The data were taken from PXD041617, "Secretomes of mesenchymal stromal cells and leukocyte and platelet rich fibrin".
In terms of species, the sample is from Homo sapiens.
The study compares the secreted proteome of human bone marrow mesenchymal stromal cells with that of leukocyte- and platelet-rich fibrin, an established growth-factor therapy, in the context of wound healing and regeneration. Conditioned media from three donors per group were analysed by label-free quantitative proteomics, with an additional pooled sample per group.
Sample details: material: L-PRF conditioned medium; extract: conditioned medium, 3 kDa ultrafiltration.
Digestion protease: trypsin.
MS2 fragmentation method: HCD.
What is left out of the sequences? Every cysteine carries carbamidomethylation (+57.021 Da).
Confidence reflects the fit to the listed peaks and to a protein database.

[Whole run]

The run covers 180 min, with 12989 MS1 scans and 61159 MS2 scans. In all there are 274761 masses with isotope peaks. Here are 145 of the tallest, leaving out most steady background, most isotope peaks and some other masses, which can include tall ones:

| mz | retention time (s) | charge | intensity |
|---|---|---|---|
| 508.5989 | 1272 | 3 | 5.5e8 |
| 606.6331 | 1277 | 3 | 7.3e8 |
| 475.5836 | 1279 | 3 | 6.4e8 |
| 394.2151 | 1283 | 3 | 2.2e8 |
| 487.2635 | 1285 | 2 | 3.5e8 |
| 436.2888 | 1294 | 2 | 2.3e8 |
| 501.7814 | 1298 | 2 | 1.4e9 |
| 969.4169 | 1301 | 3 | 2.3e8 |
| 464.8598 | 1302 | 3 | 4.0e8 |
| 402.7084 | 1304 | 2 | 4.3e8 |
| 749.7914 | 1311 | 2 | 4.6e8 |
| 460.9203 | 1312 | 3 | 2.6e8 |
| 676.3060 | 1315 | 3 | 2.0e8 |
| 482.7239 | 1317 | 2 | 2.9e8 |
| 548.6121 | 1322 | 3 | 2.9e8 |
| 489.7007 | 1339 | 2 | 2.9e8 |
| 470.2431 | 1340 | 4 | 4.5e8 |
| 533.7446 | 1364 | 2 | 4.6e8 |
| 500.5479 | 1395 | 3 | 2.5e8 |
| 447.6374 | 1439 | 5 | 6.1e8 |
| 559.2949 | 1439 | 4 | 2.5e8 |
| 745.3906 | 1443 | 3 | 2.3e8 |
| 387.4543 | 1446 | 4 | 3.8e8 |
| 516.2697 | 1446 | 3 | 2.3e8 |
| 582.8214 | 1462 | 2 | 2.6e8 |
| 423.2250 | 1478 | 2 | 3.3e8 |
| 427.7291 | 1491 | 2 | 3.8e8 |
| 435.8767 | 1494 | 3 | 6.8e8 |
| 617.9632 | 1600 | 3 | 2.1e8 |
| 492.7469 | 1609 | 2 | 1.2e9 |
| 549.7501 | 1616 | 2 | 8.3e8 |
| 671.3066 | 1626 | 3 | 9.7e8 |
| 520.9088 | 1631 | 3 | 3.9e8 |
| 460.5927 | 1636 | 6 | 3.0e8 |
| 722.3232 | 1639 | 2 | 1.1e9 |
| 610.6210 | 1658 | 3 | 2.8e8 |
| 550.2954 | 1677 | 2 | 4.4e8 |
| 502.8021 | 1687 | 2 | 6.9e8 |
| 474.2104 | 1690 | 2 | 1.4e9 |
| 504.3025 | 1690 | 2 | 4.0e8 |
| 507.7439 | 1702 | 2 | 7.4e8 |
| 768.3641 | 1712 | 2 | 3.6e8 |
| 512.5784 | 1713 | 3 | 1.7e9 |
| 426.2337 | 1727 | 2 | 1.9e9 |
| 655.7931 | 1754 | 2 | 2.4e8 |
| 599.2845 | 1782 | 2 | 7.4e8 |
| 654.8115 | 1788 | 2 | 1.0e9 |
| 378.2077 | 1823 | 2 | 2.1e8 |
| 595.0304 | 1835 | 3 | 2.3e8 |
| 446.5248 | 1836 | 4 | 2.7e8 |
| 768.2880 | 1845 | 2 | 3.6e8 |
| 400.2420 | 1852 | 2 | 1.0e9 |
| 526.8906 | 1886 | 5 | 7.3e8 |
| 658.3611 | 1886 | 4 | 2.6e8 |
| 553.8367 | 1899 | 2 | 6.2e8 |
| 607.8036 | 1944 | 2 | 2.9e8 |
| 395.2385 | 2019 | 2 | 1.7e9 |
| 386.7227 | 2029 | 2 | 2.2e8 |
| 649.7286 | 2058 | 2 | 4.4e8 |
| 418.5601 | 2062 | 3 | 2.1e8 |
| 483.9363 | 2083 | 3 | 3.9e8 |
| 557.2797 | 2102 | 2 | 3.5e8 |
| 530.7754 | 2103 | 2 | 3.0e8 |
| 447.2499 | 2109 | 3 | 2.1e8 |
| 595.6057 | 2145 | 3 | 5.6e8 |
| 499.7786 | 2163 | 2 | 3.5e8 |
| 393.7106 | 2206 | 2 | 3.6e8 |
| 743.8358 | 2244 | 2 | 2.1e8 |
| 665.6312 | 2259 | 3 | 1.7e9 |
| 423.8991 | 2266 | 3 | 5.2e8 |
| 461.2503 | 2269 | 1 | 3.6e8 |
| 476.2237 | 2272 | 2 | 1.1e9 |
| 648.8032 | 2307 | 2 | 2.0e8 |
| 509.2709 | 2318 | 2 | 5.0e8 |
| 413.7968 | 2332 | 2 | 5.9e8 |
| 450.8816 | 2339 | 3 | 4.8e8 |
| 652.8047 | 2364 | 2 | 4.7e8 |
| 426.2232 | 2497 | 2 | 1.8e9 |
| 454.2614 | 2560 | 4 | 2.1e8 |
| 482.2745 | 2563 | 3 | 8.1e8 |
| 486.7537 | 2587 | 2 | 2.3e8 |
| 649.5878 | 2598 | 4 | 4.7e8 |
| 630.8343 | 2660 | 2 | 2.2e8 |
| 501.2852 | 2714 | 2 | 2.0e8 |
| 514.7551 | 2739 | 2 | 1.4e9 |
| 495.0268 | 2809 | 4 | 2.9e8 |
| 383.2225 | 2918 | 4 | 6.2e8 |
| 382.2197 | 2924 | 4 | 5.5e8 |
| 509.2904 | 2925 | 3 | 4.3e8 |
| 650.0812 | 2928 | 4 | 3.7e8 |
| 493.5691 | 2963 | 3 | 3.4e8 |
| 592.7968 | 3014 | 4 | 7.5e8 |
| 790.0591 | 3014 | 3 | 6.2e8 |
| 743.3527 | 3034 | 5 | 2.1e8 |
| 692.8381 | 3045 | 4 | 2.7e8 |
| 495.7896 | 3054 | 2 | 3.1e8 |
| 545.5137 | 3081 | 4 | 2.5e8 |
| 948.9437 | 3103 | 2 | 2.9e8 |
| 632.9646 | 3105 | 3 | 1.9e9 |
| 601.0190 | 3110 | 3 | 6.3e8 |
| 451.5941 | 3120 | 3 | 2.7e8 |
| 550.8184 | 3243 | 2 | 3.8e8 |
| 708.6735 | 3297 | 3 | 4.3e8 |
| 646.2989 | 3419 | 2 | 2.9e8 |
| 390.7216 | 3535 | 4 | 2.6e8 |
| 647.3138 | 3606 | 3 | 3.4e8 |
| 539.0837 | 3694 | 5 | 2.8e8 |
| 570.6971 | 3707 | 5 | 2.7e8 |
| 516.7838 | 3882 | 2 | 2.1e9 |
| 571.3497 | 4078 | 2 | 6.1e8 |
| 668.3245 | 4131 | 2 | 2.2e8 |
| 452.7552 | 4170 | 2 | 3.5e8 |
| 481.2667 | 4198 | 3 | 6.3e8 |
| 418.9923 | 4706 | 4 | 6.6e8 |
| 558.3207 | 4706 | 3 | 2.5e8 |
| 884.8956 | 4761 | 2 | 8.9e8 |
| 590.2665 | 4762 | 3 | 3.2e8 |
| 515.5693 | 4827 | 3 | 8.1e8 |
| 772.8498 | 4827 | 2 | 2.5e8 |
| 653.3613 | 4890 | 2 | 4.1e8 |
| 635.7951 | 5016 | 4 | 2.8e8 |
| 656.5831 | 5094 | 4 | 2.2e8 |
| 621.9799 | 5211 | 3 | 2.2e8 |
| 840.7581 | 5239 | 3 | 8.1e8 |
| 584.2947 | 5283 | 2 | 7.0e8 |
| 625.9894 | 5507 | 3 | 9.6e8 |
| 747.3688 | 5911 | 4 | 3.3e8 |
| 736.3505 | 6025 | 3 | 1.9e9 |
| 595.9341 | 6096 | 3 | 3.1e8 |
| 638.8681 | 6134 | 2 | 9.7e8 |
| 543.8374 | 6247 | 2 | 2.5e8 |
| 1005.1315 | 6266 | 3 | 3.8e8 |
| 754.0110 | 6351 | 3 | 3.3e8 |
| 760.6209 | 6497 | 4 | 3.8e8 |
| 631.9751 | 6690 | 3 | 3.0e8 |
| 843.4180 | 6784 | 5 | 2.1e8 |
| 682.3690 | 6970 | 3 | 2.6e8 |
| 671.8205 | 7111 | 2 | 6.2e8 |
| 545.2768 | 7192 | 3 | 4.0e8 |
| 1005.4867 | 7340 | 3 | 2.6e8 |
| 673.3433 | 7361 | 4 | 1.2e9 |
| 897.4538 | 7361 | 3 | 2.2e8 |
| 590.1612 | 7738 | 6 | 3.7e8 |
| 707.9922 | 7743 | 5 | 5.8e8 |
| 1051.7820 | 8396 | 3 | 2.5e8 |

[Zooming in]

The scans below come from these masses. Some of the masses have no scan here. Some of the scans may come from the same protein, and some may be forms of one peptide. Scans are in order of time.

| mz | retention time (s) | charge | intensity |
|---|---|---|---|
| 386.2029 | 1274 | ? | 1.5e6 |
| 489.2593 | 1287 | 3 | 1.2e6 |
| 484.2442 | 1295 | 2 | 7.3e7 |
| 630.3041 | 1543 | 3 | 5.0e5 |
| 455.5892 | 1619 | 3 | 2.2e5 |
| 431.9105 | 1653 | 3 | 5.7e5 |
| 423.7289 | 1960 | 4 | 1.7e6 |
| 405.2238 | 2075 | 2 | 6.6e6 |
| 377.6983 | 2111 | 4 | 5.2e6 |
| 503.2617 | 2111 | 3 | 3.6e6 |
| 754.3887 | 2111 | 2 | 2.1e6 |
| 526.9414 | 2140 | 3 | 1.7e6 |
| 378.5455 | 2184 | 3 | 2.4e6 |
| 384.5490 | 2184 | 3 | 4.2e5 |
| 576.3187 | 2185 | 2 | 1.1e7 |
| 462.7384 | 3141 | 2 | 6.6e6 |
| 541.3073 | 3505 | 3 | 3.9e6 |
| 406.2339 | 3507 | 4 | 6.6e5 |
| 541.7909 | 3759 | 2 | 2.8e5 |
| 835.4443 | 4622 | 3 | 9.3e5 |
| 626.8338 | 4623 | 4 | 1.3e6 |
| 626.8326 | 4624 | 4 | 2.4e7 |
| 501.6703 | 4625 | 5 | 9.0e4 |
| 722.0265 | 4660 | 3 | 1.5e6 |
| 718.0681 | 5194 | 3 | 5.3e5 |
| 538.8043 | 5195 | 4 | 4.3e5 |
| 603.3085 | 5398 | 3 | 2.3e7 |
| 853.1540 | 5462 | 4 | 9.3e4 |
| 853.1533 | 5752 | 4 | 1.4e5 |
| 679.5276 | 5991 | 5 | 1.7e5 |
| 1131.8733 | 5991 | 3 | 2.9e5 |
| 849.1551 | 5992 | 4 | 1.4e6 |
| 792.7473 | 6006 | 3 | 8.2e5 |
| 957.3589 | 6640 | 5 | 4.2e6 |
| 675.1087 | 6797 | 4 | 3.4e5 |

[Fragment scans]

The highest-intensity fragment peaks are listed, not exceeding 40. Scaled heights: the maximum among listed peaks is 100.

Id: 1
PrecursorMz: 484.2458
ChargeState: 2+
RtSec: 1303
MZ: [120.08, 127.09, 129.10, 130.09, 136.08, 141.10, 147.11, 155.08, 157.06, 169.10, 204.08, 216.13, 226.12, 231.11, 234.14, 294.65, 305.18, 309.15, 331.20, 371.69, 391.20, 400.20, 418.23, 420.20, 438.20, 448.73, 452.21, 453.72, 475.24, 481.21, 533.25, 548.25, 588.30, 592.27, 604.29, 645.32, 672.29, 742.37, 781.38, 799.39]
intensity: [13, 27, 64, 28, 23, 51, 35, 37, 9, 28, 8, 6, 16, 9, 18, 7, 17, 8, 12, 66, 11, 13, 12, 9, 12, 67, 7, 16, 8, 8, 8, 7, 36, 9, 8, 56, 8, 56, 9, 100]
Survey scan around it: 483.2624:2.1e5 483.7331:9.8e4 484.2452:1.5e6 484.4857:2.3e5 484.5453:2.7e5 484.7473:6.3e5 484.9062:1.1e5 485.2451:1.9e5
Matched peaks: internal-PG-28 at 127.09 | y1-18 at 129.10 | y1-17 at 130.09 | a2 at 141.10 | y1 at 147.11 | internal-PG at 155.08 | b2 at 169.10 | y2-18 at 216.13 | b3 at 226.12 | y2 at 234.14 | y6(2+) at 294.65 | y3 at 305.18 | internal-PGPG at 309.15 | y8(2+) at 371.69 | y9-18(2+) at 391.20 | y9(2+) at 400.20 | internal-PGPAD at 438.20 | y10(2+) at 448.73 | p-18(2+) at 475.24 | y6 at 588.30 | y7 at 645.32 | y8 at 742.37 | y9-18 at 781.38 | y9 at 799.39
Best candidate: APGPGPADASK
ID confidence: firm, 99%
Also possible: -
From: Filamin-A (FLNA, P21333)

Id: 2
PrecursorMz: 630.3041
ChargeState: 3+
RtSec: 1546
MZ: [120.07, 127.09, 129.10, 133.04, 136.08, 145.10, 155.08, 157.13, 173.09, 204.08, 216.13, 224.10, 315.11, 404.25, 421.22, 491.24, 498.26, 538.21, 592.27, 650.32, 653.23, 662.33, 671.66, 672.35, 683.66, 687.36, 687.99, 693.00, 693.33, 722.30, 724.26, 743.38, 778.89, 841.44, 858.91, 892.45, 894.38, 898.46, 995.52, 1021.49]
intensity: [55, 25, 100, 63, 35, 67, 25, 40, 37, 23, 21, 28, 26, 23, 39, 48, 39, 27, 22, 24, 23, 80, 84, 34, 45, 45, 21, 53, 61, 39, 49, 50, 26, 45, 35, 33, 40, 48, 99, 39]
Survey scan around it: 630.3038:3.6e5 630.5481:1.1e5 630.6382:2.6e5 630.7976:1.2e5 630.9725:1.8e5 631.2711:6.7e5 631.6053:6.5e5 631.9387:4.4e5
Matched peaks: imm C(cam) at 133.04 | a2 at 145.10 | b2-18 at 155.08 | b2 at 173.09 | b3-18 at 315.11 | y4 at 404.25 | y9(2+) at 421.22 | y11(2+) at 498.26 | y7 at 687.36 | y16(2+) at 743.38 | y17(2+) at 778.89 | y9 at 841.44 | y18(2+) at 858.91 | b9 at 894.38 | y10 at 898.46 | y11 at 995.52
Best candidate: ATCAPQHGAPGPGPADASKV
ID confidence: good, 90%
Also possible: -
From: Filamin-A (FLNA, P21333)

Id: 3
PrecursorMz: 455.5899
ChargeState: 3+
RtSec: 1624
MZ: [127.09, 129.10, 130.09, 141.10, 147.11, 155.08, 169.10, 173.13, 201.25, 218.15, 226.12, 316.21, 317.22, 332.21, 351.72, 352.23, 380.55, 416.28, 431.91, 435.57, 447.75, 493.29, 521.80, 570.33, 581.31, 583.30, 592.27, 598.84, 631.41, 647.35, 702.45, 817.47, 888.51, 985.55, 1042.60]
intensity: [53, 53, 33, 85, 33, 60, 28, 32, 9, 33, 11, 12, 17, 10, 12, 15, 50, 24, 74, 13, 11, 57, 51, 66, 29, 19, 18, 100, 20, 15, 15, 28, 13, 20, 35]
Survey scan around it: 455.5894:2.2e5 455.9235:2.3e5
Against scan 1, this peptide measures about 397.27 Da heavier. Recurring here: that scan's b2, b3 and y1. Moved by the same mass, divided by the ion's charge: scan 1's y2 to 631.41 (y6 here), y3 to 702.45 (y7 here), y6 to 985.55 (y10 here), y6(2+) to 493.29 (y10(2+) here), y7 to 1042.60 (y11 here).
Matched peaks: internal-PG-28 at 127.09 | y1-18 at 129.10 | y1-17 at 130.09 | a2 at 141.10 | y1 at 147.11 | internal-PG at 155.08 | b2 at 169.10 | y2 at 218.15 | b3 at 226.12 | y6(2+) at 316.21 | y3 at 317.22 | y7(2+) at 351.72 | y12(3+) at 380.55 | y4 at 416.28 | y14(3+) at 431.91 | y10(2+) at 493.29 | y11(2+) at 521.80 | y12(2+) at 570.33 | y13(2+) at 598.84 | y6 at 631.41 | y7 at 702.45 | y8 at 817.47 | y9 at 888.51 | y10 at 985.55 | y11 at 1042.60
Best candidate: APGPGPADASKVVAK
ID confidence: firm, 99%
Also possible: -
From: Filamin-A (FLNA, P21333)

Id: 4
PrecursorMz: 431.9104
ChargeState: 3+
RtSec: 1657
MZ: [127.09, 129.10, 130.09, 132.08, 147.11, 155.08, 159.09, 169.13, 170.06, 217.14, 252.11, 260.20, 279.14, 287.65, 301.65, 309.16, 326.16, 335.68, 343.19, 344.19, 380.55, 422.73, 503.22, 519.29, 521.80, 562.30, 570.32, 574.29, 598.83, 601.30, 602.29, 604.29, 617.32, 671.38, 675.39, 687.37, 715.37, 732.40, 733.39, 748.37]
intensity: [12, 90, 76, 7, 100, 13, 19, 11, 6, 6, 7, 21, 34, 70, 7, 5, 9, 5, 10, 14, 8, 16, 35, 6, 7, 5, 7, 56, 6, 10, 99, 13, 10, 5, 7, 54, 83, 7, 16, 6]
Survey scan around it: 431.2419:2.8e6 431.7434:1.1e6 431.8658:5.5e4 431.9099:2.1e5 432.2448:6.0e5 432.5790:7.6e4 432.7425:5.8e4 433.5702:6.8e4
Against scan 3, this peptide measures about 71.04 Da lighter. The peaks in common include that scan's y1, y11(2+), y12(2+), y12(3+) and y13(2+). Moved by the same mass: that scan's b3 to 155.08 (b2 here).
Matched peaks: a2 at 127.09 | y1-18 at 129.10 | y1-17 at 130.09 | y1 at 147.11 | b2 at 155.08 | b4 at 309.16 | y12(3+) at 380.55 | y11(2+) at 521.80 | y12(2+) at 570.32 | y13(2+) at 598.83
Best candidate: PGPGPADASKVVAK
ID confidence: fair, 80%
Also possible: -
From: Filamin-A (FLNA, P21333), if the peptide is right

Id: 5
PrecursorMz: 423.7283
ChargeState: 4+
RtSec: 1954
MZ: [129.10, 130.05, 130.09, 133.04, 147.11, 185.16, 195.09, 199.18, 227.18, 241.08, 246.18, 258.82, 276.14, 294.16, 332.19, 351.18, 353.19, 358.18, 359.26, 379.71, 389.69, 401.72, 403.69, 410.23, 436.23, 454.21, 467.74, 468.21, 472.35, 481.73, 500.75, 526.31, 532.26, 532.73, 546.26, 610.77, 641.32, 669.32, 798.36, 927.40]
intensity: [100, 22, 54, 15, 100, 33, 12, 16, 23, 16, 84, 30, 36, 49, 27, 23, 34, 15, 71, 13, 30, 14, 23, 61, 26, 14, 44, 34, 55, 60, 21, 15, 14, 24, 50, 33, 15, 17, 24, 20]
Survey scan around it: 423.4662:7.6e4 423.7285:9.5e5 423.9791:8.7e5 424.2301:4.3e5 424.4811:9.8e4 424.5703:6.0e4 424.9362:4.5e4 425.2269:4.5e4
Matched peaks: a2 at 129.10 | y1-17 at 130.09 | imm C(cam) at 133.04 | y1 at 147.11 | internal-HG at 195.09 | internal-IL-28 at 199.18 | internal-IL at 227.18 | y2 at 246.18 | b3-18 at 276.14 | b3 at 294.16 | b4 at 351.18 | b7(2+) at 353.19 | y3 at 359.26 | b8(2+) at 401.72 | y4 at 472.35 | b9(2+) at 481.73 | b10(2+) at 546.26 | b11(2+) at 610.77
Best candidate: GVHGPRTPCEEILVK
ID confidence: firm, 99%
Also possible: -
From: Filamin-A (FLNA, P21333)

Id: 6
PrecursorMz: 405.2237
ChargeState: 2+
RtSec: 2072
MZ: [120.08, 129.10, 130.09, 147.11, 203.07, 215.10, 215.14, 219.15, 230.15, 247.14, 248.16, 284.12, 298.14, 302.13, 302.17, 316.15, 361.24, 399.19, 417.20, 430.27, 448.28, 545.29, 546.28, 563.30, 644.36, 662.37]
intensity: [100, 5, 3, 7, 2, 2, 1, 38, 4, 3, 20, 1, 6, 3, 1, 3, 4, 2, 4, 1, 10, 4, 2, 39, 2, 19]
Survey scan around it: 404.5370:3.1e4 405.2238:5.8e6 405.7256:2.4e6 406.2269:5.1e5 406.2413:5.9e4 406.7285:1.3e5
Matched peaks: imm F at 120.08 | y1-18 at 129.10 | y1-17 at 130.09 | y1 at 147.11 | internal-DS at 203.07 | internal-VD at 215.10 | internal-LT at 215.14 | a2 at 219.15 | y2-18 at 230.15 | b2 at 247.14 | y2 at 248.16 | internal-VDS-18 at 284.12 | internal-DSL-18 at 298.14 | internal-VDS at 302.13 | internal-SLT at 302.17 | internal-DSL at 316.15 | y3 at 361.24 | internal-DSLT at 417.20 | y4-18 at 430.27 | y4 at 448.28 | y5-18 at 545.29 | y5 at 563.30 | y6-18 at 644.36 | y6 at 662.37
Best candidate: FVDSLTK
ID confidence: firm, 99%
Also possible: -
From: Filamin-A (FLNA, P21333)

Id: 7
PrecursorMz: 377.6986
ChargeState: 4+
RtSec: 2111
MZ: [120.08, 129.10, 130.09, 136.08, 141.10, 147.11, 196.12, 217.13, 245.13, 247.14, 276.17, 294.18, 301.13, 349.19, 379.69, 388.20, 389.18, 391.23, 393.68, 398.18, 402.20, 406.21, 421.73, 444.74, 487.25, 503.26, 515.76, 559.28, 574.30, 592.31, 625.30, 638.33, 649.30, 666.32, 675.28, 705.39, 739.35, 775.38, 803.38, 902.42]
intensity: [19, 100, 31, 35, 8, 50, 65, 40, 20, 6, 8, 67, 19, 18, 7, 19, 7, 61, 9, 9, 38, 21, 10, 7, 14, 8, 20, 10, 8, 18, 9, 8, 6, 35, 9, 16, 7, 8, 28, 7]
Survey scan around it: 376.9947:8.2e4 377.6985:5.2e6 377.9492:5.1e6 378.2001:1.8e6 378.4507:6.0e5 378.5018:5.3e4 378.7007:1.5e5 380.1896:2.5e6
Matched peaks: imm F at 120.08 | y1-18 at 129.10 | y1-17 at 130.09 | imm Y at 136.08 | y1 at 147.11 | y3(2+) at 196.12 | internal-PF-28 at 217.13 | internal-PF at 245.13 | y2-18 at 276.17 | y2 at 294.18 | internal-YH at 301.13 | b3 at 349.19 | b4-18 at 388.20 | b4-17 at 389.18 | y3 at 391.23 | b7-17(2+) at 393.68 | internal-PYH at 398.18 | b7(2+) at 402.20 | b4 at 406.21 | y8(2+) at 421.73 | b9(2+) at 487.25 | b5 at 503.26 | b10(2+) at 515.76 | b11(2+) at 559.28 | y6-18 at 574.30 | y6 at 592.31 | a6 at 638.33 | b6-17 at 649.30 | b6 at 666.32 | y7 at 705.39 | b7 at 803.38
Best candidate: KYGGPYHIGGSPFK
ID confidence: firm, 99%
Also possible: -
From: Filamin-A (FLNA, P21333)

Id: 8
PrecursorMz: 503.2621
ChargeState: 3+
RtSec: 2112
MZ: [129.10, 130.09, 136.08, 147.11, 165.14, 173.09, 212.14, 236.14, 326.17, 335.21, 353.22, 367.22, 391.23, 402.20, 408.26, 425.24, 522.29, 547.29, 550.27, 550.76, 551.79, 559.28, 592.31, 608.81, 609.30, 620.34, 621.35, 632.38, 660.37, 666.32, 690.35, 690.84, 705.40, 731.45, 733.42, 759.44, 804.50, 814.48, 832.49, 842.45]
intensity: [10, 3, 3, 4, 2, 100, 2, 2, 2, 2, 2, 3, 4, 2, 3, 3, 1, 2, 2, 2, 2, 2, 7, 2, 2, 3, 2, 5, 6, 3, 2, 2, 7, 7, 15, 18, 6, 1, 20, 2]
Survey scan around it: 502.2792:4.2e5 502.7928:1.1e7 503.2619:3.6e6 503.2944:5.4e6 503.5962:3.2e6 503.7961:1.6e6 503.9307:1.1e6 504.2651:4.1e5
The same neutral mass as scan 7, at another charge and at about the same time. Recurring here: scan 7's b6, b7(2+), b11(2+), y1, y3, y6 and y7.
Matched peaks: y1-18 at 129.10 | y1-17 at 130.09 | imm Y at 136.08 | y1 at 147.11 | y3 at 391.23 | b7(2+) at 402.20 | b11-18(2+) at 550.27 | b11-17(2+) at 550.76 | y10(2+) at 551.79 | b11(2+) at 559.28 | y6 at 592.31 | y12(2+) at 608.81 | y12(2+) M+1 at 609.30 | b6 at 666.32 | y13(2+) at 690.35 | y7 at 705.40 | y8 at 842.45
Best candidate: KYGGPYHIGGSPFK
ID confidence: firm, 99%
Also possible: -
From: Filamin-A (FLNA, P21333)

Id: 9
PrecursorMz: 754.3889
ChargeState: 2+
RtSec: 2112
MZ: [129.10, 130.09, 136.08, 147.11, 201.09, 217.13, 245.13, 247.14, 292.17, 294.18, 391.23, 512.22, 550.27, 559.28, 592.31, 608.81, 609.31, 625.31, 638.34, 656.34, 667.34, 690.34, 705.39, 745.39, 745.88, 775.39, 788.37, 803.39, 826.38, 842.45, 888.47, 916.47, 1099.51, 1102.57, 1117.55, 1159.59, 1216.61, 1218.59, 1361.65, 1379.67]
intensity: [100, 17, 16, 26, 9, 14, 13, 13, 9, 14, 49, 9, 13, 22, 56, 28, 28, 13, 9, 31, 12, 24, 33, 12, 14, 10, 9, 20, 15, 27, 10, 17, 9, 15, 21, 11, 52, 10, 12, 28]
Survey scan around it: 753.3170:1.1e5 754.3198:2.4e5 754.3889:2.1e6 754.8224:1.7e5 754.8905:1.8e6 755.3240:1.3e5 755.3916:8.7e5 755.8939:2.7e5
Same neutral mass as scan 8, in a different charge state and at about the same time. Shared peaks include scan 8's b11(2+), y1, y3, y6, y7, y8, y12(2+) and y13(2+).
Matched peaks: y1-18 at 129.10 | y1-17 at 130.09 | imm Y at 136.08 | y1 at 147.11 | internal-PF-28 at 217.13 | internal-PF at 245.13 | b2 at 292.17 | y2 at 294.18 | y3 at 391.23 | b11-18(2+) at 550.27 | b11(2+) at 559.28 | y6 at 592.31 | y12(2+) at 608.81 | y12(2+) M+1 at 609.31 | internal-PYHIGG at 625.31 | y13(2+) at 690.34 | y7 at 705.39 | p-18(2+) at 745.39 | p-17(2+) at 745.88 | a7 at 775.39 | b7 at 803.39 | y8 at 842.45 | a8 at 888.47 | b8 at 916.47 | y10 at 1102.57 | b11 at 1117.55 | y11 at 1159.59 | y12 at 1216.61 | y13 at 1379.67
Best candidate: KYGGPYHIGGSPFK
ID confidence: firm, 99%
Also possible: -
From: Filamin-A (FLNA, P21333)

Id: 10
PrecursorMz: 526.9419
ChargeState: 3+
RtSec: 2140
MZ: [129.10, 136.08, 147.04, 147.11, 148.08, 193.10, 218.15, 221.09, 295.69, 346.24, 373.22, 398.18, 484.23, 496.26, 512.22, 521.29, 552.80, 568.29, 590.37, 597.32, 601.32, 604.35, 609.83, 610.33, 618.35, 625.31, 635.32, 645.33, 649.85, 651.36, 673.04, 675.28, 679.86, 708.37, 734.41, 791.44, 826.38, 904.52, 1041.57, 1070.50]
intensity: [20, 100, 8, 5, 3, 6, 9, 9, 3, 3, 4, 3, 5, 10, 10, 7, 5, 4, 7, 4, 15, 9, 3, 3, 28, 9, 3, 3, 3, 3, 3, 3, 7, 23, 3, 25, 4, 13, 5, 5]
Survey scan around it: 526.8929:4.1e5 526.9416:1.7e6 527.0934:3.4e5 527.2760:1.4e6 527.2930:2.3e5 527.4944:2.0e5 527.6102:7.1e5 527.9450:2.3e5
Matched peaks: y1-18 at 129.10 | imm Y at 136.08 | y1 at 147.11 | a2 at 193.10 | y2 at 218.15 | b2 at 221.09 | y5(2+) at 295.69 | y3 at 346.24 | internal-PFK at 373.22 | internal-PYH at 398.18 | y10(2+) at 521.29 | internal-PYHIG at 568.29 | y5 at 590.37 | internal-PYHIGG at 625.31 | y12(2+) at 651.36 | b6 at 675.28 | y13(2+) at 679.86 | y14(2+) at 708.37 | y7 at 734.41 | y8 at 791.44 | y9 at 904.52 | y10 at 1041.57
Best candidate: YGGPYHIGGSPFKAK
ID confidence: firm, 99%
Also possible: -
From: Filamin-A (FLNA, P21333)

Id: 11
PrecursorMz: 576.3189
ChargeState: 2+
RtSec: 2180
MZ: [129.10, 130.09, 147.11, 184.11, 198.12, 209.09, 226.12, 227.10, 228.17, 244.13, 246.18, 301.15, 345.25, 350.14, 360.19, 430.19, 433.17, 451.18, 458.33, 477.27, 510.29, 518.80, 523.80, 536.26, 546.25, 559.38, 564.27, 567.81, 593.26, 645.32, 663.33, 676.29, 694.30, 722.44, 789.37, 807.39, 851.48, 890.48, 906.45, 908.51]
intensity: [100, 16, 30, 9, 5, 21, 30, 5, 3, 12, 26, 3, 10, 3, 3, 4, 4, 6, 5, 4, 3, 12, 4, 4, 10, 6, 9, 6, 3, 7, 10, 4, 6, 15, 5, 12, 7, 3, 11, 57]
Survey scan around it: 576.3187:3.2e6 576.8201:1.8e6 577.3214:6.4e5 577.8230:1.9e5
Matched peaks: y1-18 at 129.10 | y1-17 at 130.09 | y1 at 147.11 | b2-18 at 226.12 | b2-17 at 227.10 | y2-18 at 228.17 | b2 at 244.13 | y2 at 246.18 | b3 at 301.15 | y3 at 345.25 | internal-GEY at 350.14 | b4 at 430.19 | internal-GEYT at 451.18 | y4 at 458.33 | internal-YTLV at 477.27 | y9-17(2+) at 510.29 | y9(2+) at 518.80 | y5 at 559.38 | p-17(2+) at 567.81 | b5 at 593.26 | b6-18 at 676.29 | b6 at 694.30 | y6 at 722.44 | b7-18 at 789.37 | b7 at 807.39 | y7 at 851.48 | b8 at 906.45 | y8 at 908.51
Best candidate: DKGEYTLVVK
ID confidence: firm, 99%
Also possible: -
From: Filamin-A (FLNA, P21333)

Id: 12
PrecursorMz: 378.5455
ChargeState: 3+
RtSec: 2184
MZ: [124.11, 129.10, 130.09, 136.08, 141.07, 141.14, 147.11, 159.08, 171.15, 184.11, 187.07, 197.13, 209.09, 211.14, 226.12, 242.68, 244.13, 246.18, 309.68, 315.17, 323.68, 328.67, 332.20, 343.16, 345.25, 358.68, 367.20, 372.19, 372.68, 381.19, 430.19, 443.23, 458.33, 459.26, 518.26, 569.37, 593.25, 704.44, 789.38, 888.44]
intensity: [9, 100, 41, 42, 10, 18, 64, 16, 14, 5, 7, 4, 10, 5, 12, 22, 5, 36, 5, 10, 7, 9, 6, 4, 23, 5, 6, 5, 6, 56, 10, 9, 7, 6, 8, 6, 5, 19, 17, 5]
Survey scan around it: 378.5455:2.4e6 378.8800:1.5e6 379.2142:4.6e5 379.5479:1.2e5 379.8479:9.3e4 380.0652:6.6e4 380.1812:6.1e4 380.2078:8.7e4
Compared with scan 11, this peptide measures about 18.01 Da lighter. The peaks in common include that scan's b2, b4, b5, y1, y2, y3 and y4. Shifted by that mass: that scan's b7 to 789.38, b8 to 888.44, y6 to 704.44.
Matched peaks: y1-18 at 129.10 | y1-17 at 130.09 | imm Y at 136.08 | y1 at 147.11 | internal-GE-28 at 159.08 | internal-GE at 187.07 | internal-T[Dehydrated]L at 197.13 | b2-18 at 226.12 | b2 at 244.13 | y2 at 246.18 | y3 at 345.25 | b4 at 430.19 | y4 at 458.33 | internal-YT[Dehydrated]LV at 459.26 | b5 at 593.25 | y6 at 704.44 | b7 at 789.38 | b8 at 888.44
Best candidate: DKGEYT[Dehydrated]LVVK
ID confidence: good, 90%
Also possible: -
From: Filamin-A (FLNA, P21333)

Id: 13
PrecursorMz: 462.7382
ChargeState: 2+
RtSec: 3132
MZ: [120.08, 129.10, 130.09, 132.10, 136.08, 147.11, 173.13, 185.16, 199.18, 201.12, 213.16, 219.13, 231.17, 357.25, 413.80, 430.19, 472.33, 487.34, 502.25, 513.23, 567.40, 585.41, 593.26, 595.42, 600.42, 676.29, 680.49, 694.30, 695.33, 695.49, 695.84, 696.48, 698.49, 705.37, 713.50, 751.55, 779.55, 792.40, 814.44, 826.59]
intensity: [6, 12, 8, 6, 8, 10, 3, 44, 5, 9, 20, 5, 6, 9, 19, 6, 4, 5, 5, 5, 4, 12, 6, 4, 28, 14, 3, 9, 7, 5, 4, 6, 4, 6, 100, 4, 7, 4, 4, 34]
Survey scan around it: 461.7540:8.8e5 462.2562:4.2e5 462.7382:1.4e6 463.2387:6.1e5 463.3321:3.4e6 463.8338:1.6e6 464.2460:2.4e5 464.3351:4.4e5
Against scan 11, the neutral mass is about 227.16 Da lighter. The peaks in common include scan 11's b4, b5 and b6. Shifted by that mass: scan 11's y4 to 231.17 (y2 here).
Matched peaks: imm Y at 136.08 | y2-18 at 213.16 | y2 at 231.17 | b4 at 430.19 | b5 at 593.26 | b6-18 at 676.29 | b6 at 694.30 | y7-17 at 792.40
Best candidate: DKGEYTLV
ID confidence: tentative, 60%
Also possible: -
From: Filamin-A (FLNA, P21333), if the peptide is right

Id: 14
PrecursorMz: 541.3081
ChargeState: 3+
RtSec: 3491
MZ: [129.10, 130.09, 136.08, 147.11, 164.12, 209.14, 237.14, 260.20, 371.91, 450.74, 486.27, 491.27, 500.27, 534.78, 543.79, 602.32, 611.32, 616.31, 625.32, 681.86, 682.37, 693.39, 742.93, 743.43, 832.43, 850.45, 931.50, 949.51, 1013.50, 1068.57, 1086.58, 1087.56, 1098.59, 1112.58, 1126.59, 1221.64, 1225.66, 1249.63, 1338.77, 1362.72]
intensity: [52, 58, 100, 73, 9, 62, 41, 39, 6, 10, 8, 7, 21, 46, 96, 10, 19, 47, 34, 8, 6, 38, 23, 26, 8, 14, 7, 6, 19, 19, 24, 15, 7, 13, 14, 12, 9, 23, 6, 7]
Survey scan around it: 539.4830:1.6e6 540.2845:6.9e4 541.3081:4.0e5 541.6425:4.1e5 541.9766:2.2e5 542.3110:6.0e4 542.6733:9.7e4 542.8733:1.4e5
Matched peaks: y1-18 at 129.10 | y1-17 at 130.09 | imm Y at 136.08 | y1 at 147.11 | a2 at 209.14 | b2 at 237.14 | y2 at 260.20 | b8(2+) at 450.74 | b9-18(2+) at 491.27 | b9(2+) at 500.27 | b10-18(2+) at 534.78 | b10(2+) at 543.79 | b11-18(2+) at 616.31 | b11(2+) at 625.32 | b12(2+) at 681.86 | y12(2+) at 693.39 | y13(2+) at 742.93 | y13(2+) M+1 at 743.43 | b10-18 at 1068.57 | b10 at 1086.58 | a11 at 1221.64 | b11 at 1249.63 | b12 at 1362.72
Best candidate: HVGSRLYSVSYLLK
ID confidence: firm, 99%
Also possible: -
From: Filamin-A (FLNA, P21333)

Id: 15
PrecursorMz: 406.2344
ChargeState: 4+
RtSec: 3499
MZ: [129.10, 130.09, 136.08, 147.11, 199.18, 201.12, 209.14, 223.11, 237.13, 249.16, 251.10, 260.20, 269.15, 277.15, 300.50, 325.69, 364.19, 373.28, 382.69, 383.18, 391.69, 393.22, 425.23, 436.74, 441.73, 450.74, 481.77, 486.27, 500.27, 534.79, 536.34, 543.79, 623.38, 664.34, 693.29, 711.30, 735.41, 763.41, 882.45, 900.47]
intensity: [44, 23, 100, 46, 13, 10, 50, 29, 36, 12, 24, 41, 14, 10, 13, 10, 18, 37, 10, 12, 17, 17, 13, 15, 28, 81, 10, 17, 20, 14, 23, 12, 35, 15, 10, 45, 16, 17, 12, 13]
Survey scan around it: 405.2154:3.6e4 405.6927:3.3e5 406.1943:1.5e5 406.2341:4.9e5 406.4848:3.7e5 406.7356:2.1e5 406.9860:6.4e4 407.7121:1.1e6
The same neutral mass as scan 14, in a different charge state and at about the same time. The peaks in common include that scan's b2, b8(2+), b9(2+), b10(2+), y1 and y2.
Matched peaks: y1-18 at 129.10 | y1-17 at 130.09 | imm Y at 136.08 | y1 at 147.11 | a2 at 209.14 | internal-YS-28 at 223.11 | b2 at 237.13 | internal-LY-28 at 249.16 | internal-YS at 251.10 | y2 at 260.20 | b5(2+) at 269.15 | internal-LY at 277.15 | b6(2+) at 325.69 | internal-LYS at 364.19 | y3 at 373.28 | b8-18(2+) at 441.73 | b8(2+) at 450.74 | b9(2+) at 500.27 | b10-18(2+) at 534.79 | y4 at 536.34 | b10(2+) at 543.79 | y5 at 623.38 | b8-18 at 882.45 | b8 at 900.47
Best candidate: HVGSRLYSVSYLLK
ID confidence: firm, 99%
Also possible: -
From: Filamin-A (FLNA, P21333)

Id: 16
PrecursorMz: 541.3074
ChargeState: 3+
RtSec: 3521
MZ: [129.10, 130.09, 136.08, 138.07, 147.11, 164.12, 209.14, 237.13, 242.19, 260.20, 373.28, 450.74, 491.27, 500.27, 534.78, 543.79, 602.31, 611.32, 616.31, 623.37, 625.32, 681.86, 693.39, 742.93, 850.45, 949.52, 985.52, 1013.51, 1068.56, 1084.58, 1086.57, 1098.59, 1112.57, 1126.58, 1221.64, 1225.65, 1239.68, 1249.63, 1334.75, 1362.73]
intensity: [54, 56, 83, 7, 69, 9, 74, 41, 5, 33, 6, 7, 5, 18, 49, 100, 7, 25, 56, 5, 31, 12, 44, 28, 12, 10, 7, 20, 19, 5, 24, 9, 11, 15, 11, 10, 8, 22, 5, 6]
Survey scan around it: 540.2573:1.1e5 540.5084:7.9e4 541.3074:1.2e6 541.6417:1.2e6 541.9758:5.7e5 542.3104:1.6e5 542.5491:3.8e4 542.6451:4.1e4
Same precursor as scan 14. Recurring here: scan 14's b11, b11(2+), b12, b12(2+), y1, y2, y12(2+) and y13(2+).
Matched peaks: y1-18 at 129.10 | y1-17 at 130.09 | imm Y at 136.08 | y1 at 147.11 | a2 at 209.14 | b2 at 237.13 | y2-18 at 242.19 | y2 at 260.20 | y3 at 373.28 | b8(2+) at 450.74 | b9-18(2+) at 491.27 | b9(2+) at 500.27 | b10-18(2+) at 534.78 | b10(2+) at 543.79 | b11-18(2+) at 616.31 | y5 at 623.37 | b11(2+) at 625.32 | b12(2+) at 681.86 | y12(2+) at 693.39 | y13(2+) at 742.93 | b10-18 at 1068.56 | b10 at 1086.57 | a11 at 1221.64 | b11 at 1249.63 | b12 at 1362.73
Best candidate: HVGSRLYSVSYLLK
ID confidence: firm, 99%
Also possible: -
From: Filamin-A (FLNA, P21333)

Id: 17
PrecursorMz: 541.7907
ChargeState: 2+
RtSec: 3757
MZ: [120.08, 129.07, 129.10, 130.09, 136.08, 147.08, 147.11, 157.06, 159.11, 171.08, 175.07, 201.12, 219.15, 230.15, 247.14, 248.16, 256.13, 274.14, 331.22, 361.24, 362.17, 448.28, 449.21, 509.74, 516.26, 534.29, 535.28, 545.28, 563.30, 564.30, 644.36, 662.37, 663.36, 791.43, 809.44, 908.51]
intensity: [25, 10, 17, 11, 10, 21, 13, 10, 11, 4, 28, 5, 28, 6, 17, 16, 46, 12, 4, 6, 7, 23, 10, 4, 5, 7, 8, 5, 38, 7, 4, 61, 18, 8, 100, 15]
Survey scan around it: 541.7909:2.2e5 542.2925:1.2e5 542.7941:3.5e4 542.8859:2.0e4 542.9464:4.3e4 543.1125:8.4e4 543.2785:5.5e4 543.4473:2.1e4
Compared with scan 6, the neutral mass is about 273.13 Da heavier. Shared peaks include scan 6's y1, y2, y3, y4, y5 and y6.
Matched peaks: imm F at 120.08 | y1-18 at 129.10 | y1-17 at 130.09 | a2 at 147.08 | y1 at 147.11 | b2-18 at 157.06 | b2 at 175.07 | internal-SL at 201.12 | internal-VF-28 at 219.15 | y2-18 at 230.15 | internal-VF at 247.14 | y2 at 248.16 | b3-18 at 256.13 | b3 at 274.14 | y3 at 361.24 | y4 at 448.28 | internal-FVDS at 449.21 | y5 at 563.30 | y6-18 at 644.36 | y6 at 662.37 | y7-18 at 791.43 | y7 at 809.44 | y8 at 908.51
Best candidate: SSVFVDSLTK
ID confidence: firm, 99%
Also possible: -
From: Filamin-A (FLNA, P21333)

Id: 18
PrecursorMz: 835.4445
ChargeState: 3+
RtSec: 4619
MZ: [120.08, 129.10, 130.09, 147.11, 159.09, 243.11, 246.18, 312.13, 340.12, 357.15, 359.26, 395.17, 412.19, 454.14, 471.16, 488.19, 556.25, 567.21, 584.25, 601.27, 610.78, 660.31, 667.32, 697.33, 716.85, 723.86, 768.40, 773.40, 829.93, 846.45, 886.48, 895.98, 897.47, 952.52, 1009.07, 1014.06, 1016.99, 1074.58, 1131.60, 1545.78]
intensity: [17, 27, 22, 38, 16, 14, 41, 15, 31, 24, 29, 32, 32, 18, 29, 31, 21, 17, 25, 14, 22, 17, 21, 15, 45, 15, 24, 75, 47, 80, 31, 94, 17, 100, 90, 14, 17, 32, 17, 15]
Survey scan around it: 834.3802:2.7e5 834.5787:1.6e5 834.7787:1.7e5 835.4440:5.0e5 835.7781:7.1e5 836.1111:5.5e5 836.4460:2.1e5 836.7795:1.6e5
Relative to scan 5, the neutral mass is about 812.43 Da heavier. Shared peaks include scan 5's y1, y2 and y3. Moved by the same mass, divided by the ion's charge: scan 5's b11(2+) to 1016.99 (b19(2+) here).
Matched peaks: y1-18 at 129.10 | y1-17 at 130.09 | y1 at 147.11 | b3 at 243.11 | y2 at 246.18 | b4-17 at 340.12 | b4 at 357.15 | y3 at 359.26 | b5-17 at 471.16 | b5 at 488.19 | b6-17 at 584.25 | b6 at 601.27 | b7-17 at 697.33 | y13(2+) at 768.40 | y15(2+) at 846.45 | y16(2+) at 895.98 | y17(2+) at 952.52 | y18(2+) at 1009.07 | b19(2+) at 1016.99 | y19(2+) at 1074.58 | y20(2+) at 1131.60
Best candidate: AGNNMLLVGVHGPRTPCEEILVK
ID confidence: firm, 99%
Also possible: -
From: Filamin-A (FLNA, P21333)

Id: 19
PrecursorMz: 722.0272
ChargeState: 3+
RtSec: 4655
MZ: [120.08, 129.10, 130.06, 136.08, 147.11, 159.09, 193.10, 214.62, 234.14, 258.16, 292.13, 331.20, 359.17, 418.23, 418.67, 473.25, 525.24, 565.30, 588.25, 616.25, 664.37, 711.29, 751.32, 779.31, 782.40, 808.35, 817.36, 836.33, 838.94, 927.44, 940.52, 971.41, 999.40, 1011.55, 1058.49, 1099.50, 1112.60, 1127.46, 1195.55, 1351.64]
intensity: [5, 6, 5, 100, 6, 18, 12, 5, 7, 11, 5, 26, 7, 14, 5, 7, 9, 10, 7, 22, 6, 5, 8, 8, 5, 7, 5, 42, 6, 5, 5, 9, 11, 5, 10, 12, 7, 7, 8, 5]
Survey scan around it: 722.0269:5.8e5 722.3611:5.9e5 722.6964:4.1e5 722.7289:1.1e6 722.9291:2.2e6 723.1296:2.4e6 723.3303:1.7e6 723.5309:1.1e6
Matched peaks: y14(2+) at 782.40 | y15(2+) at 838.94 | y9 at 1058.49 | y10 at 1195.55 | y12 at 1351.64
Best candidate: AGNNMLLVGVHGPRTPCEEI
ID confidence: good, 90%
Also possible: -
From: Filamin-A (FLNA, P21333)

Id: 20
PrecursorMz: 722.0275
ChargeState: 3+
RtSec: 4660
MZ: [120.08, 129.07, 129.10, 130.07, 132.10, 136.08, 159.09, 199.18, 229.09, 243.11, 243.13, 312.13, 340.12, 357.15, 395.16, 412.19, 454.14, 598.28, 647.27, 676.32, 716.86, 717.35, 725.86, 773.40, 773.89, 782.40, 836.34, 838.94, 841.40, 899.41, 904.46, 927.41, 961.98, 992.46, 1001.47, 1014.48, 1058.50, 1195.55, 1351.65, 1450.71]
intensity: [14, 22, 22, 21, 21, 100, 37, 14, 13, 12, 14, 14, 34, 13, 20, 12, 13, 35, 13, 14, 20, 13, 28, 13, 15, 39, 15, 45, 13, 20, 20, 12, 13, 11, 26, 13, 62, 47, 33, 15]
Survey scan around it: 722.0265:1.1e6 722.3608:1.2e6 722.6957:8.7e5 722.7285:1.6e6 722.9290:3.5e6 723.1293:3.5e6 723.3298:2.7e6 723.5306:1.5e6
The same precursor as scan 19 and at about the same time. The peaks in common include scan 19's y9, y10, y12, y14(2+) and y15(2+).
Matched peaks: b2 at 129.07 | y1 at 132.10 | internal-NN at 229.09 | b3 at 243.11 | y2-18 at 243.13 | b4-17 at 340.12 | b4 at 357.15 | y10(2+) at 598.28 | y5 at 647.27 | y12(2+) at 676.32 | y13-18(2+) at 716.86 | y13-17(2+) at 717.35 | y13(2+) at 725.86 | y14-18(2+) at 773.40 | y14-17(2+) at 773.89 | y14(2+) at 782.40 | y15(2+) at 838.94 | y16(2+) at 904.46 | y8 at 1001.47 | y9 at 1058.50 | y10 at 1195.55 | y12 at 1351.65 | y13 at 1450.71
Best candidate: AGNNMLLVGVHGPRTPCEEI
ID confidence: firm, 99%
Also possible: -
From: Filamin-A (FLNA, P21333)

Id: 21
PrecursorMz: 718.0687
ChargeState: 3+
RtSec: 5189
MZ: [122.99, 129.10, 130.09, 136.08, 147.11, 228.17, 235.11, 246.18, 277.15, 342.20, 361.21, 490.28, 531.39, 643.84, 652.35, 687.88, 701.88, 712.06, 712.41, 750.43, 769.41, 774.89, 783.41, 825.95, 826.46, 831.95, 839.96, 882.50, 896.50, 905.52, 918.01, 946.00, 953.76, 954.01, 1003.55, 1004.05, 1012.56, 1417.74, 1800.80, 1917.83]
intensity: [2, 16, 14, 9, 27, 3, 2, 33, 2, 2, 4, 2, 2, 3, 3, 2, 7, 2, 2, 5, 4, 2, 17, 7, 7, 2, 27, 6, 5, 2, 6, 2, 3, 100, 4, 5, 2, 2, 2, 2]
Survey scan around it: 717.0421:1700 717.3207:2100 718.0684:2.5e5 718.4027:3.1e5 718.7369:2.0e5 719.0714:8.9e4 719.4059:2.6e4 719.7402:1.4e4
Matched peaks: y1-18 at 129.10 | y1-17 at 130.09 | imm Y at 136.08 | y1 at 147.11 | y2-18 at 228.17 | b2 at 235.11 | y2 at 246.18 | internal-YL at 277.15 | internal-LID at 342.20 | y3 at 361.21 | b4 at 490.28 | b11-17(2+) at 643.84 | b11(2+) at 652.35 | b12(2+) at 701.88 | p-18(3+) at 712.06 | b6 at 750.43 | b13-17(2+) at 774.89 | b13(2+) at 783.41 | b14(2+) at 839.96 | b15(2+) at 896.50 | b16(2+) at 954.01 | b17(2+) at 1003.55 | b17(2+) M+1 at 1004.05
Best candidate: YAVRFIPRENGVYLIDVK
ID confidence: firm, 99%
Also possible: -
From: Filamin-A (FLNA, P21333)

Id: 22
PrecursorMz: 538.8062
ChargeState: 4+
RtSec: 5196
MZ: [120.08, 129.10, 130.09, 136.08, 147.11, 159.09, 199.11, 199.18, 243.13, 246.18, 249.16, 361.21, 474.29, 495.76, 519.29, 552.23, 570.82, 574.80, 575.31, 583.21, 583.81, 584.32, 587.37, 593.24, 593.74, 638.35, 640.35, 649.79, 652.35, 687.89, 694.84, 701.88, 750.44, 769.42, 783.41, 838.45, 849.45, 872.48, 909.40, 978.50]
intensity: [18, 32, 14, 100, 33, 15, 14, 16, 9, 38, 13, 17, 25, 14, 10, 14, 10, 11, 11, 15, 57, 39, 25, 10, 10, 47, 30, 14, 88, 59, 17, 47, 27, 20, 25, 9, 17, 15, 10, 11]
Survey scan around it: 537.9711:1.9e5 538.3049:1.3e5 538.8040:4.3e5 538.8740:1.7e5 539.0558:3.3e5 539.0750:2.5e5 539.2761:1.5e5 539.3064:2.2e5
The same neutral mass as scan 21, at another charge and at about the same time. Shared peaks include that scan's b11(2+), b12(2+), b13(2+), y1, y2 and y3.
Matched peaks: imm F at 120.08 | y1-18 at 129.10 | y1-17 at 130.09 | imm Y at 136.08 | y1 at 147.11 | y2 at 246.18 | y3 at 361.21 | y4 at 474.29 | y10(2+) at 575.31 | y5 at 587.37 | b11(2+) at 652.35 | b12(2+) at 701.88 | b13(2+) at 783.41
Best candidate: YAVRFIPRENGVYLIDVK
ID confidence: firm, 99%
Also possible: -
From: Filamin-A (FLNA, P21333)

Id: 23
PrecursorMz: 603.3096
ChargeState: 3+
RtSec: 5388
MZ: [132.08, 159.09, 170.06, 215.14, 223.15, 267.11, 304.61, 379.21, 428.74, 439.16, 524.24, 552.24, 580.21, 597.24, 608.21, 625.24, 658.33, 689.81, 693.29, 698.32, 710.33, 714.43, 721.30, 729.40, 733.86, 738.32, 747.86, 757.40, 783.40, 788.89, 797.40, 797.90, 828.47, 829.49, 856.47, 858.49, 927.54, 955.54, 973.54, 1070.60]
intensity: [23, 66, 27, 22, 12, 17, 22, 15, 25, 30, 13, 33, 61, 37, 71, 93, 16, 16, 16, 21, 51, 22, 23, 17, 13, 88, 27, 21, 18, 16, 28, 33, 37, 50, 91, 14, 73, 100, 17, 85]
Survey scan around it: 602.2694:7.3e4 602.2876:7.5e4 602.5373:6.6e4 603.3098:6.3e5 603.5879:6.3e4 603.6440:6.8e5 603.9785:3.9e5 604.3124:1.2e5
Matched peaks: imm W at 159.09 | y2 at 215.14 | internal-EH at 267.11 | internal-GDEH at 439.16 | a5 at 597.24 | b5 at 625.24 | internal-PGSPYR at 658.33 | b12-17(2+) at 689.81 | b12(2+) at 698.32 | a6 at 710.33 | internal-PYRVVV at 714.43 | b6 at 738.32 | b13(2+) at 747.86 | b14-17(2+) at 788.89 | b14(2+) at 797.40 | b14(2+) M+1 at 797.90 | y7 at 829.49 | y9-18 at 955.54 | y9 at 973.54 | y10 at 1070.60
Best candidate: WGDEHIPGSPYRVVVP
ID confidence: good, 90%
Also possible: -
From: Filamin-A (FLNA, P21333)

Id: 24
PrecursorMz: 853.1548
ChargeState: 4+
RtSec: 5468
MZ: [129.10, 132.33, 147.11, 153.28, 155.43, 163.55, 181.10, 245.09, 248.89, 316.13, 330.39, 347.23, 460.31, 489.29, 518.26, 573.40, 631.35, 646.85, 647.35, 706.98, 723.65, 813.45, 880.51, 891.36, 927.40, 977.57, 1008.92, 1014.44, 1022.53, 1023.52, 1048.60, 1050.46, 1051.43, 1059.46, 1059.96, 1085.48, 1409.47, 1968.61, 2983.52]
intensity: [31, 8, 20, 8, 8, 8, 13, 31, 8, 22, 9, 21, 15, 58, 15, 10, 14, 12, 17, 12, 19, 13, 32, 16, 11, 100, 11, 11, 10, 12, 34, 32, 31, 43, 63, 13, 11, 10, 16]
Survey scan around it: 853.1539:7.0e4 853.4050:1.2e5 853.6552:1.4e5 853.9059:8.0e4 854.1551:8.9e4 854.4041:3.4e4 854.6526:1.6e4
Matched peaks: y1-18 at 129.10 | y1 at 147.11 | internal-PM[Oxidation] at 245.09 | internal-PM[Oxidation]A at 316.13 | y3 at 347.23 | y4 at 460.31 | y9(2+) at 489.29 | internal-PGSYL at 518.26 | y5 at 573.40 | y12(2+) at 646.85 | y12(2+) M+1 at 647.35 | y8 at 880.51 | b7 at 891.36 | b15(2+) at 927.40 | y9 at 977.57 | b16(2+) at 1008.92 | y10 at 1048.60 | b17-18(2+) at 1050.46 | b17(2+) at 1059.46 | b17(2+) M+1 at 1059.96
Best candidate: VKMDCQECPEGYRVTYTPM[Oxidation]APGSYLISIK
ID confidence: good, 90%
Also possible: -
From: Filamin-A (FLNA, P21333)

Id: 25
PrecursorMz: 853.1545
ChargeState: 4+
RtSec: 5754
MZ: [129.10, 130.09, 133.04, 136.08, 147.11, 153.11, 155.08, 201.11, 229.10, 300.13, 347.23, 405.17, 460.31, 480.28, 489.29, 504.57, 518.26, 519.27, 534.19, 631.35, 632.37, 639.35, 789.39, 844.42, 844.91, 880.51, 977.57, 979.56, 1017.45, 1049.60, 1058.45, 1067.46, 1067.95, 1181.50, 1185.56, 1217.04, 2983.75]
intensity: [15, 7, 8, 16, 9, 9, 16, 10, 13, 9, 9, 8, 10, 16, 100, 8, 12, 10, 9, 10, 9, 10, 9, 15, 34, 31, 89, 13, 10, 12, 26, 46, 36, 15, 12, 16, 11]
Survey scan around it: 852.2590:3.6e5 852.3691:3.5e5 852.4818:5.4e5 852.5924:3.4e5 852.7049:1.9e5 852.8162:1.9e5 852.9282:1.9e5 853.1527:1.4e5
The same precursor as scan 24, but 5 min later. A modification may sit on another residue here, which would move the fragments between the two sites. Shared peaks include that scan's y1, y3, y4, y8, y9 and y9(2+).
Matched peaks: y1-18 at 129.10 | y1-17 at 130.09 | imm C(cam) at 133.04 | imm Y at 136.08 | y1 at 147.11 | internal-PG at 155.08 | internal-PM-28 at 201.11 | internal-PM at 229.10 | y3 at 347.23 | internal-PGSY at 405.17 | y4 at 460.31 | y9-18(2+) at 480.28 | y9(2+) at 489.29 | internal-PGSYL at 518.26 | internal-PGSYLI at 631.35 | y8 at 880.51 | y9 at 977.57 | b17-18(2+) at 1058.45 | b17(2+) at 1067.46 | b19(2+) at 1181.50 | b20(2+) at 1217.04
Best candidate: VKM[Oxidation]DCQECPEGYRVTYTPMAPGSYLISIK
ID confidence: good, 85%
Also possible: -
From: Filamin-A (FLNA, P21333)

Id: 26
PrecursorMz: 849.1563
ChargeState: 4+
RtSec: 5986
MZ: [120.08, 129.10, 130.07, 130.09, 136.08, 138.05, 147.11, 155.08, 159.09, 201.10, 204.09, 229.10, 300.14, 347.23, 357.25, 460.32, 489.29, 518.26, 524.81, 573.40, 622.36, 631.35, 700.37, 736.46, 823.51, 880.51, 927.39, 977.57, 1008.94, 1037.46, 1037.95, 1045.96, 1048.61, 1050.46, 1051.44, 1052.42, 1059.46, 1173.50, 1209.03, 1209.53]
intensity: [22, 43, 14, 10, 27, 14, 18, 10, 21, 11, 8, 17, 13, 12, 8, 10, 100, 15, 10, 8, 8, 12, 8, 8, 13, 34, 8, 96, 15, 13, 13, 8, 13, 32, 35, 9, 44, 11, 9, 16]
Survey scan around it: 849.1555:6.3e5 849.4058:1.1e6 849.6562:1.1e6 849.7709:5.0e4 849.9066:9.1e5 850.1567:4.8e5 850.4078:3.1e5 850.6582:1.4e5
Compared with scan 25, the neutral mass is about 15.99 Da lighter. The peaks in common include that scan's y1, y3, y4, y8, y9 and y9(2+). Shifted by that mass, divided by the ion's charge: that scan's b17(2+) to 1059.46, b19(2+) to 1173.50, b20(2+) to 1209.03.
Matched peaks: y1-18 at 129.10 | y1-17 at 130.09 | imm Y at 136.08 | y1 at 147.11 | internal-PG at 155.08 | internal-PM-28 at 201.10 | internal-PM at 229.10 | internal-PMA at 300.14 | y3 at 347.23 | y4 at 460.32 | y9(2+) at 489.29 | internal-PGSYL at 518.26 | y10(2+) at 524.81 | y5 at 573.40 | internal-PGSYLI at 631.35 | y6 at 736.46 | y8 at 880.51 | b15(2+) at 927.39 | y9 at 977.57 | b16(2+) at 1008.94 | y10 at 1048.61 | b17-18(2+) at 1050.46 | b17(2+) at 1059.46 | b19(2+) at 1173.50 | b20(2+) at 1209.03 | b20(2+) M+1 at 1209.53
Best candidate: VKMDCQECPEGYRVTYTPMAPGSYLISIK
ID confidence: good, 90%
Also possible: -
From: Filamin-A (FLNA, P21333)

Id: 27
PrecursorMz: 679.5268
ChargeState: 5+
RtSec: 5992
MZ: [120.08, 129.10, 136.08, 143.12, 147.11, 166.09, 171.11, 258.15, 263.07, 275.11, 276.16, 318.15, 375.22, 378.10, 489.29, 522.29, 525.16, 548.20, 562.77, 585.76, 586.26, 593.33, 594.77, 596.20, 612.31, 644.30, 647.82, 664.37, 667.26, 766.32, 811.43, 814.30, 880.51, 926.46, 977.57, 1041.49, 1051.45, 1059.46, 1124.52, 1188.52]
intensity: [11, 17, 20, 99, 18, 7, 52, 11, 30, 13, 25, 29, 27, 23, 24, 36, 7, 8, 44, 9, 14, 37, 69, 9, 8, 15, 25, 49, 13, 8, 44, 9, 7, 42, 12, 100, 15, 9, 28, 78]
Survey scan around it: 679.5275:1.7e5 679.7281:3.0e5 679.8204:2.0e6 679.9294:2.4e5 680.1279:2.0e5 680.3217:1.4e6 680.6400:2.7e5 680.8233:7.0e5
Same neutral mass as scan 26, in a different charge state and at about the same time. Shared peaks include that scan's b17(2+), y1, y8, y9 and y9(2+).
Matched peaks: y1-18 at 129.10 | imm Y at 136.08 | y1 at 147.11 | y9(2+) at 489.29 | y8 at 880.51 | y9 at 977.57 | b17(2+) at 1059.46
Best candidate: VKMDCQECPEGYRVTYTPMAPGSYLISIK
ID confidence: tentative, 60%
Also possible: -
From: Filamin-A (FLNA, P21333), if the peptide is right
Another precursor seems to contribute: AVM[Oxidation]DDFAAFVEK/2 at m/z 679.82, with b2 at 171.11 | y2 at 276.16 | b3 at 318.15 | y3 at 375.22 | y4 at 522.29 | y5 at 593.33 | y6 at 664.37 | y7 at 811.43 | y8 at 926.46 | y9 at 1041.49 | y10 at 1188.52

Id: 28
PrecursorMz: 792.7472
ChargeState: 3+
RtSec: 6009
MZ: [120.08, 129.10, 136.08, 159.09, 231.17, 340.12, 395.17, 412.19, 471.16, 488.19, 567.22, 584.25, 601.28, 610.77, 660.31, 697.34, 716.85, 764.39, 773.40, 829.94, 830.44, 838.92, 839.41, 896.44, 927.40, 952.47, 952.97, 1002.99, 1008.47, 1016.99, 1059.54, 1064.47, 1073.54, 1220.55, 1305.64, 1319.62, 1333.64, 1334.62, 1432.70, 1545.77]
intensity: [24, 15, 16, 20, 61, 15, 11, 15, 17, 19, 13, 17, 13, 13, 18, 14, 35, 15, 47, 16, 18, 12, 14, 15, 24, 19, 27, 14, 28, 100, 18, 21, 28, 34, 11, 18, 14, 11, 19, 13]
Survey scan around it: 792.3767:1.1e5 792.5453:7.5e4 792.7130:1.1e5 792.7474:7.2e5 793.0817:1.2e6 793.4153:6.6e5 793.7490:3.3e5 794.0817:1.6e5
Relative to scan 18, the neutral mass is about 128.09 Da lighter. Shared peaks include that scan's b5, b6 and b19(2+). Moved by the same mass: scan 18's y3 to 231.17 (y2 here).
Matched peaks: y2 at 231.17 | b4-17 at 340.12 | b5-17 at 471.16 | b5 at 488.19 | b6-17 at 584.25 | b6 at 601.28 | b7-17 at 697.34 | y14-18(2+) at 773.40 | b18(2+) at 952.47 | b18(2+) M+1 at 952.97 | b19-17(2+) at 1008.47 | b19(2+) at 1016.99 | b20(2+) at 1073.54
Best candidate: AGNNMLLVGVHGPRTPCEEILV
ID confidence: tentative, 60%
Also possible: -
From: Filamin-A (FLNA, P21333), if the peptide is right

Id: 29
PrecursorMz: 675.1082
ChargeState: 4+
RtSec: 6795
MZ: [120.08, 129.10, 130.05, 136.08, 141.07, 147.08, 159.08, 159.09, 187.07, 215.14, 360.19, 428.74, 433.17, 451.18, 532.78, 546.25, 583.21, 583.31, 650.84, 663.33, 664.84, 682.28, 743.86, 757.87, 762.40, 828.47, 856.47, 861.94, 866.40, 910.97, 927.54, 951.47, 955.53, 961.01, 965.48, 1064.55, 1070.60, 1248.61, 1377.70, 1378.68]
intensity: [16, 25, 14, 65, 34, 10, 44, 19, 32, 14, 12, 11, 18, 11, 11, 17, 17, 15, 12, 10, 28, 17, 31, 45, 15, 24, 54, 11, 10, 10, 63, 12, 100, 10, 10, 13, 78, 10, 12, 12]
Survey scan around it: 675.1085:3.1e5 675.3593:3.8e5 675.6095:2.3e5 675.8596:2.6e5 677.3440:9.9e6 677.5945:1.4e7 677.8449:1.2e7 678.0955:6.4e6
Matched peaks: imm Y at 136.08 | a2 at 159.08 | imm W at 159.09 | b2 at 187.07 | y2 at 215.14 | b4-18 at 433.17 | b4 at 451.18 | b5-18 at 546.25 | b6 at 663.33 | b13(2+) at 757.87 | b7 at 762.40 | y9-18 at 955.53 | y10 at 1070.60 | b11 at 1248.61 | b12 at 1377.70
Best candidate: GEYTLVVKWGDEHIPGSPYRVVVP
ID confidence: good, 90%
Also possible: -
From: Filamin-A (FLNA, P21333)

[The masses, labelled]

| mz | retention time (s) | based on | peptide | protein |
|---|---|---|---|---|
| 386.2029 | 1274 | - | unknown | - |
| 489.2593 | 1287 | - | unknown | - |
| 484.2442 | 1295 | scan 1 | APGPGPADASK | FLNA |
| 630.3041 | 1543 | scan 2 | ATCAPQHGAPGPGPADASKV | FLNA |
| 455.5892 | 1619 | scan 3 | APGPGPADASKVVAK | FLNA |
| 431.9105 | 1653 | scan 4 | PGPGPADASKVVAK (uncertain) | FLNA, if the peptide is right |
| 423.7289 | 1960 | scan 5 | GVHGPRTPCEEILVK | FLNA |
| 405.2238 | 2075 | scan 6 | FVDSLTK | FLNA |
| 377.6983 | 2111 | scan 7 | KYGGPYHIGGSPFK | FLNA |
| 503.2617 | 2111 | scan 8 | KYGGPYHIGGSPFK | FLNA |
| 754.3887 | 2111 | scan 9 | KYGGPYHIGGSPFK | FLNA |
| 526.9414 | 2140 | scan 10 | YGGPYHIGGSPFKAK | FLNA |
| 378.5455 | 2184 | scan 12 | DKGEYT[Dehydrated]LVVK | FLNA |
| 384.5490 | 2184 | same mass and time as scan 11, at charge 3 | DKGEYTLVVK | FLNA |
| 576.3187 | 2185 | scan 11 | DKGEYTLVVK | FLNA |
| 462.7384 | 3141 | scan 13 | DKGEYTLV (uncertain) | FLNA, if the peptide is right |
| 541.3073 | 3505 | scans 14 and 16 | HVGSRLYSVSYLLK | FLNA |
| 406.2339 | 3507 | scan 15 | HVGSRLYSVSYLLK | FLNA |
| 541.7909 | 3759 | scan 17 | SSVFVDSLTK | FLNA |
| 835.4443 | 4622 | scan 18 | AGNNMLLVGVHGPRTPCEEILVK | FLNA |
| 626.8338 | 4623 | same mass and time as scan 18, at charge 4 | AGNNMLLVGVHGPRTPCEEILVK | FLNA |
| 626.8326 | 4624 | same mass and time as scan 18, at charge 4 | AGNNMLLVGVHGPRTPCEEILVK | FLNA |
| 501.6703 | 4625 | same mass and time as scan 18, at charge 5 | AGNNMLLVGVHGPRTPCEEILVK | FLNA |
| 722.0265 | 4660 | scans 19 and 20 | AGNNMLLVGVHGPRTPCEEI | FLNA |
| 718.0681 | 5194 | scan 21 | YAVRFIPRENGVYLIDVK | FLNA |
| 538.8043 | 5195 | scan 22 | YAVRFIPRENGVYLIDVK | FLNA |
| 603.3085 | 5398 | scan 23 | WGDEHIPGSPYRVVVP | FLNA |
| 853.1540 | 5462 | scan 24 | VKMDCQECPEGYRVTYTPM[Oxidation]APGSYLISIK | FLNA |
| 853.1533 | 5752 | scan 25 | VKM[Oxidation]DCQECPEGYRVTYTPMAPGSYLISIK | FLNA |
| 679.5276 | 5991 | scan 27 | VKMDCQECPEGYRVTYTPMAPGSYLISIK (uncertain) | FLNA, if the peptide is right |
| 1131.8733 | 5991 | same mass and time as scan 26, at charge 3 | VKMDCQECPEGYRVTYTPMAPGSYLISIK | FLNA |
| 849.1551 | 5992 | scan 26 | VKMDCQECPEGYRVTYTPMAPGSYLISIK | FLNA |
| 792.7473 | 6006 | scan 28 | AGNNMLLVGVHGPRTPCEEILV (uncertain) | FLNA, if the peptide is right |
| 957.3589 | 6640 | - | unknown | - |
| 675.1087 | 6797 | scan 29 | GEYTLVVKWGDEHIPGSPYRVVVP | FLNA |

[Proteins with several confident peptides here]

- Scans 1, 2, 3, 5, 6, 7, 8, 9, 10, 11, 12, 14, 15, 16, 17, 18, 19, 20, 21, 22, 23, 24, 25, 26 and 29: 16 peptides of Filamin-A (FLNA, P21333). These scans cover residues 2388-2405, 2472-2515, 2531-2563 and 2585-2647 of its 2647 residues. Scans 4, 13, 27 and 28 may belong here too.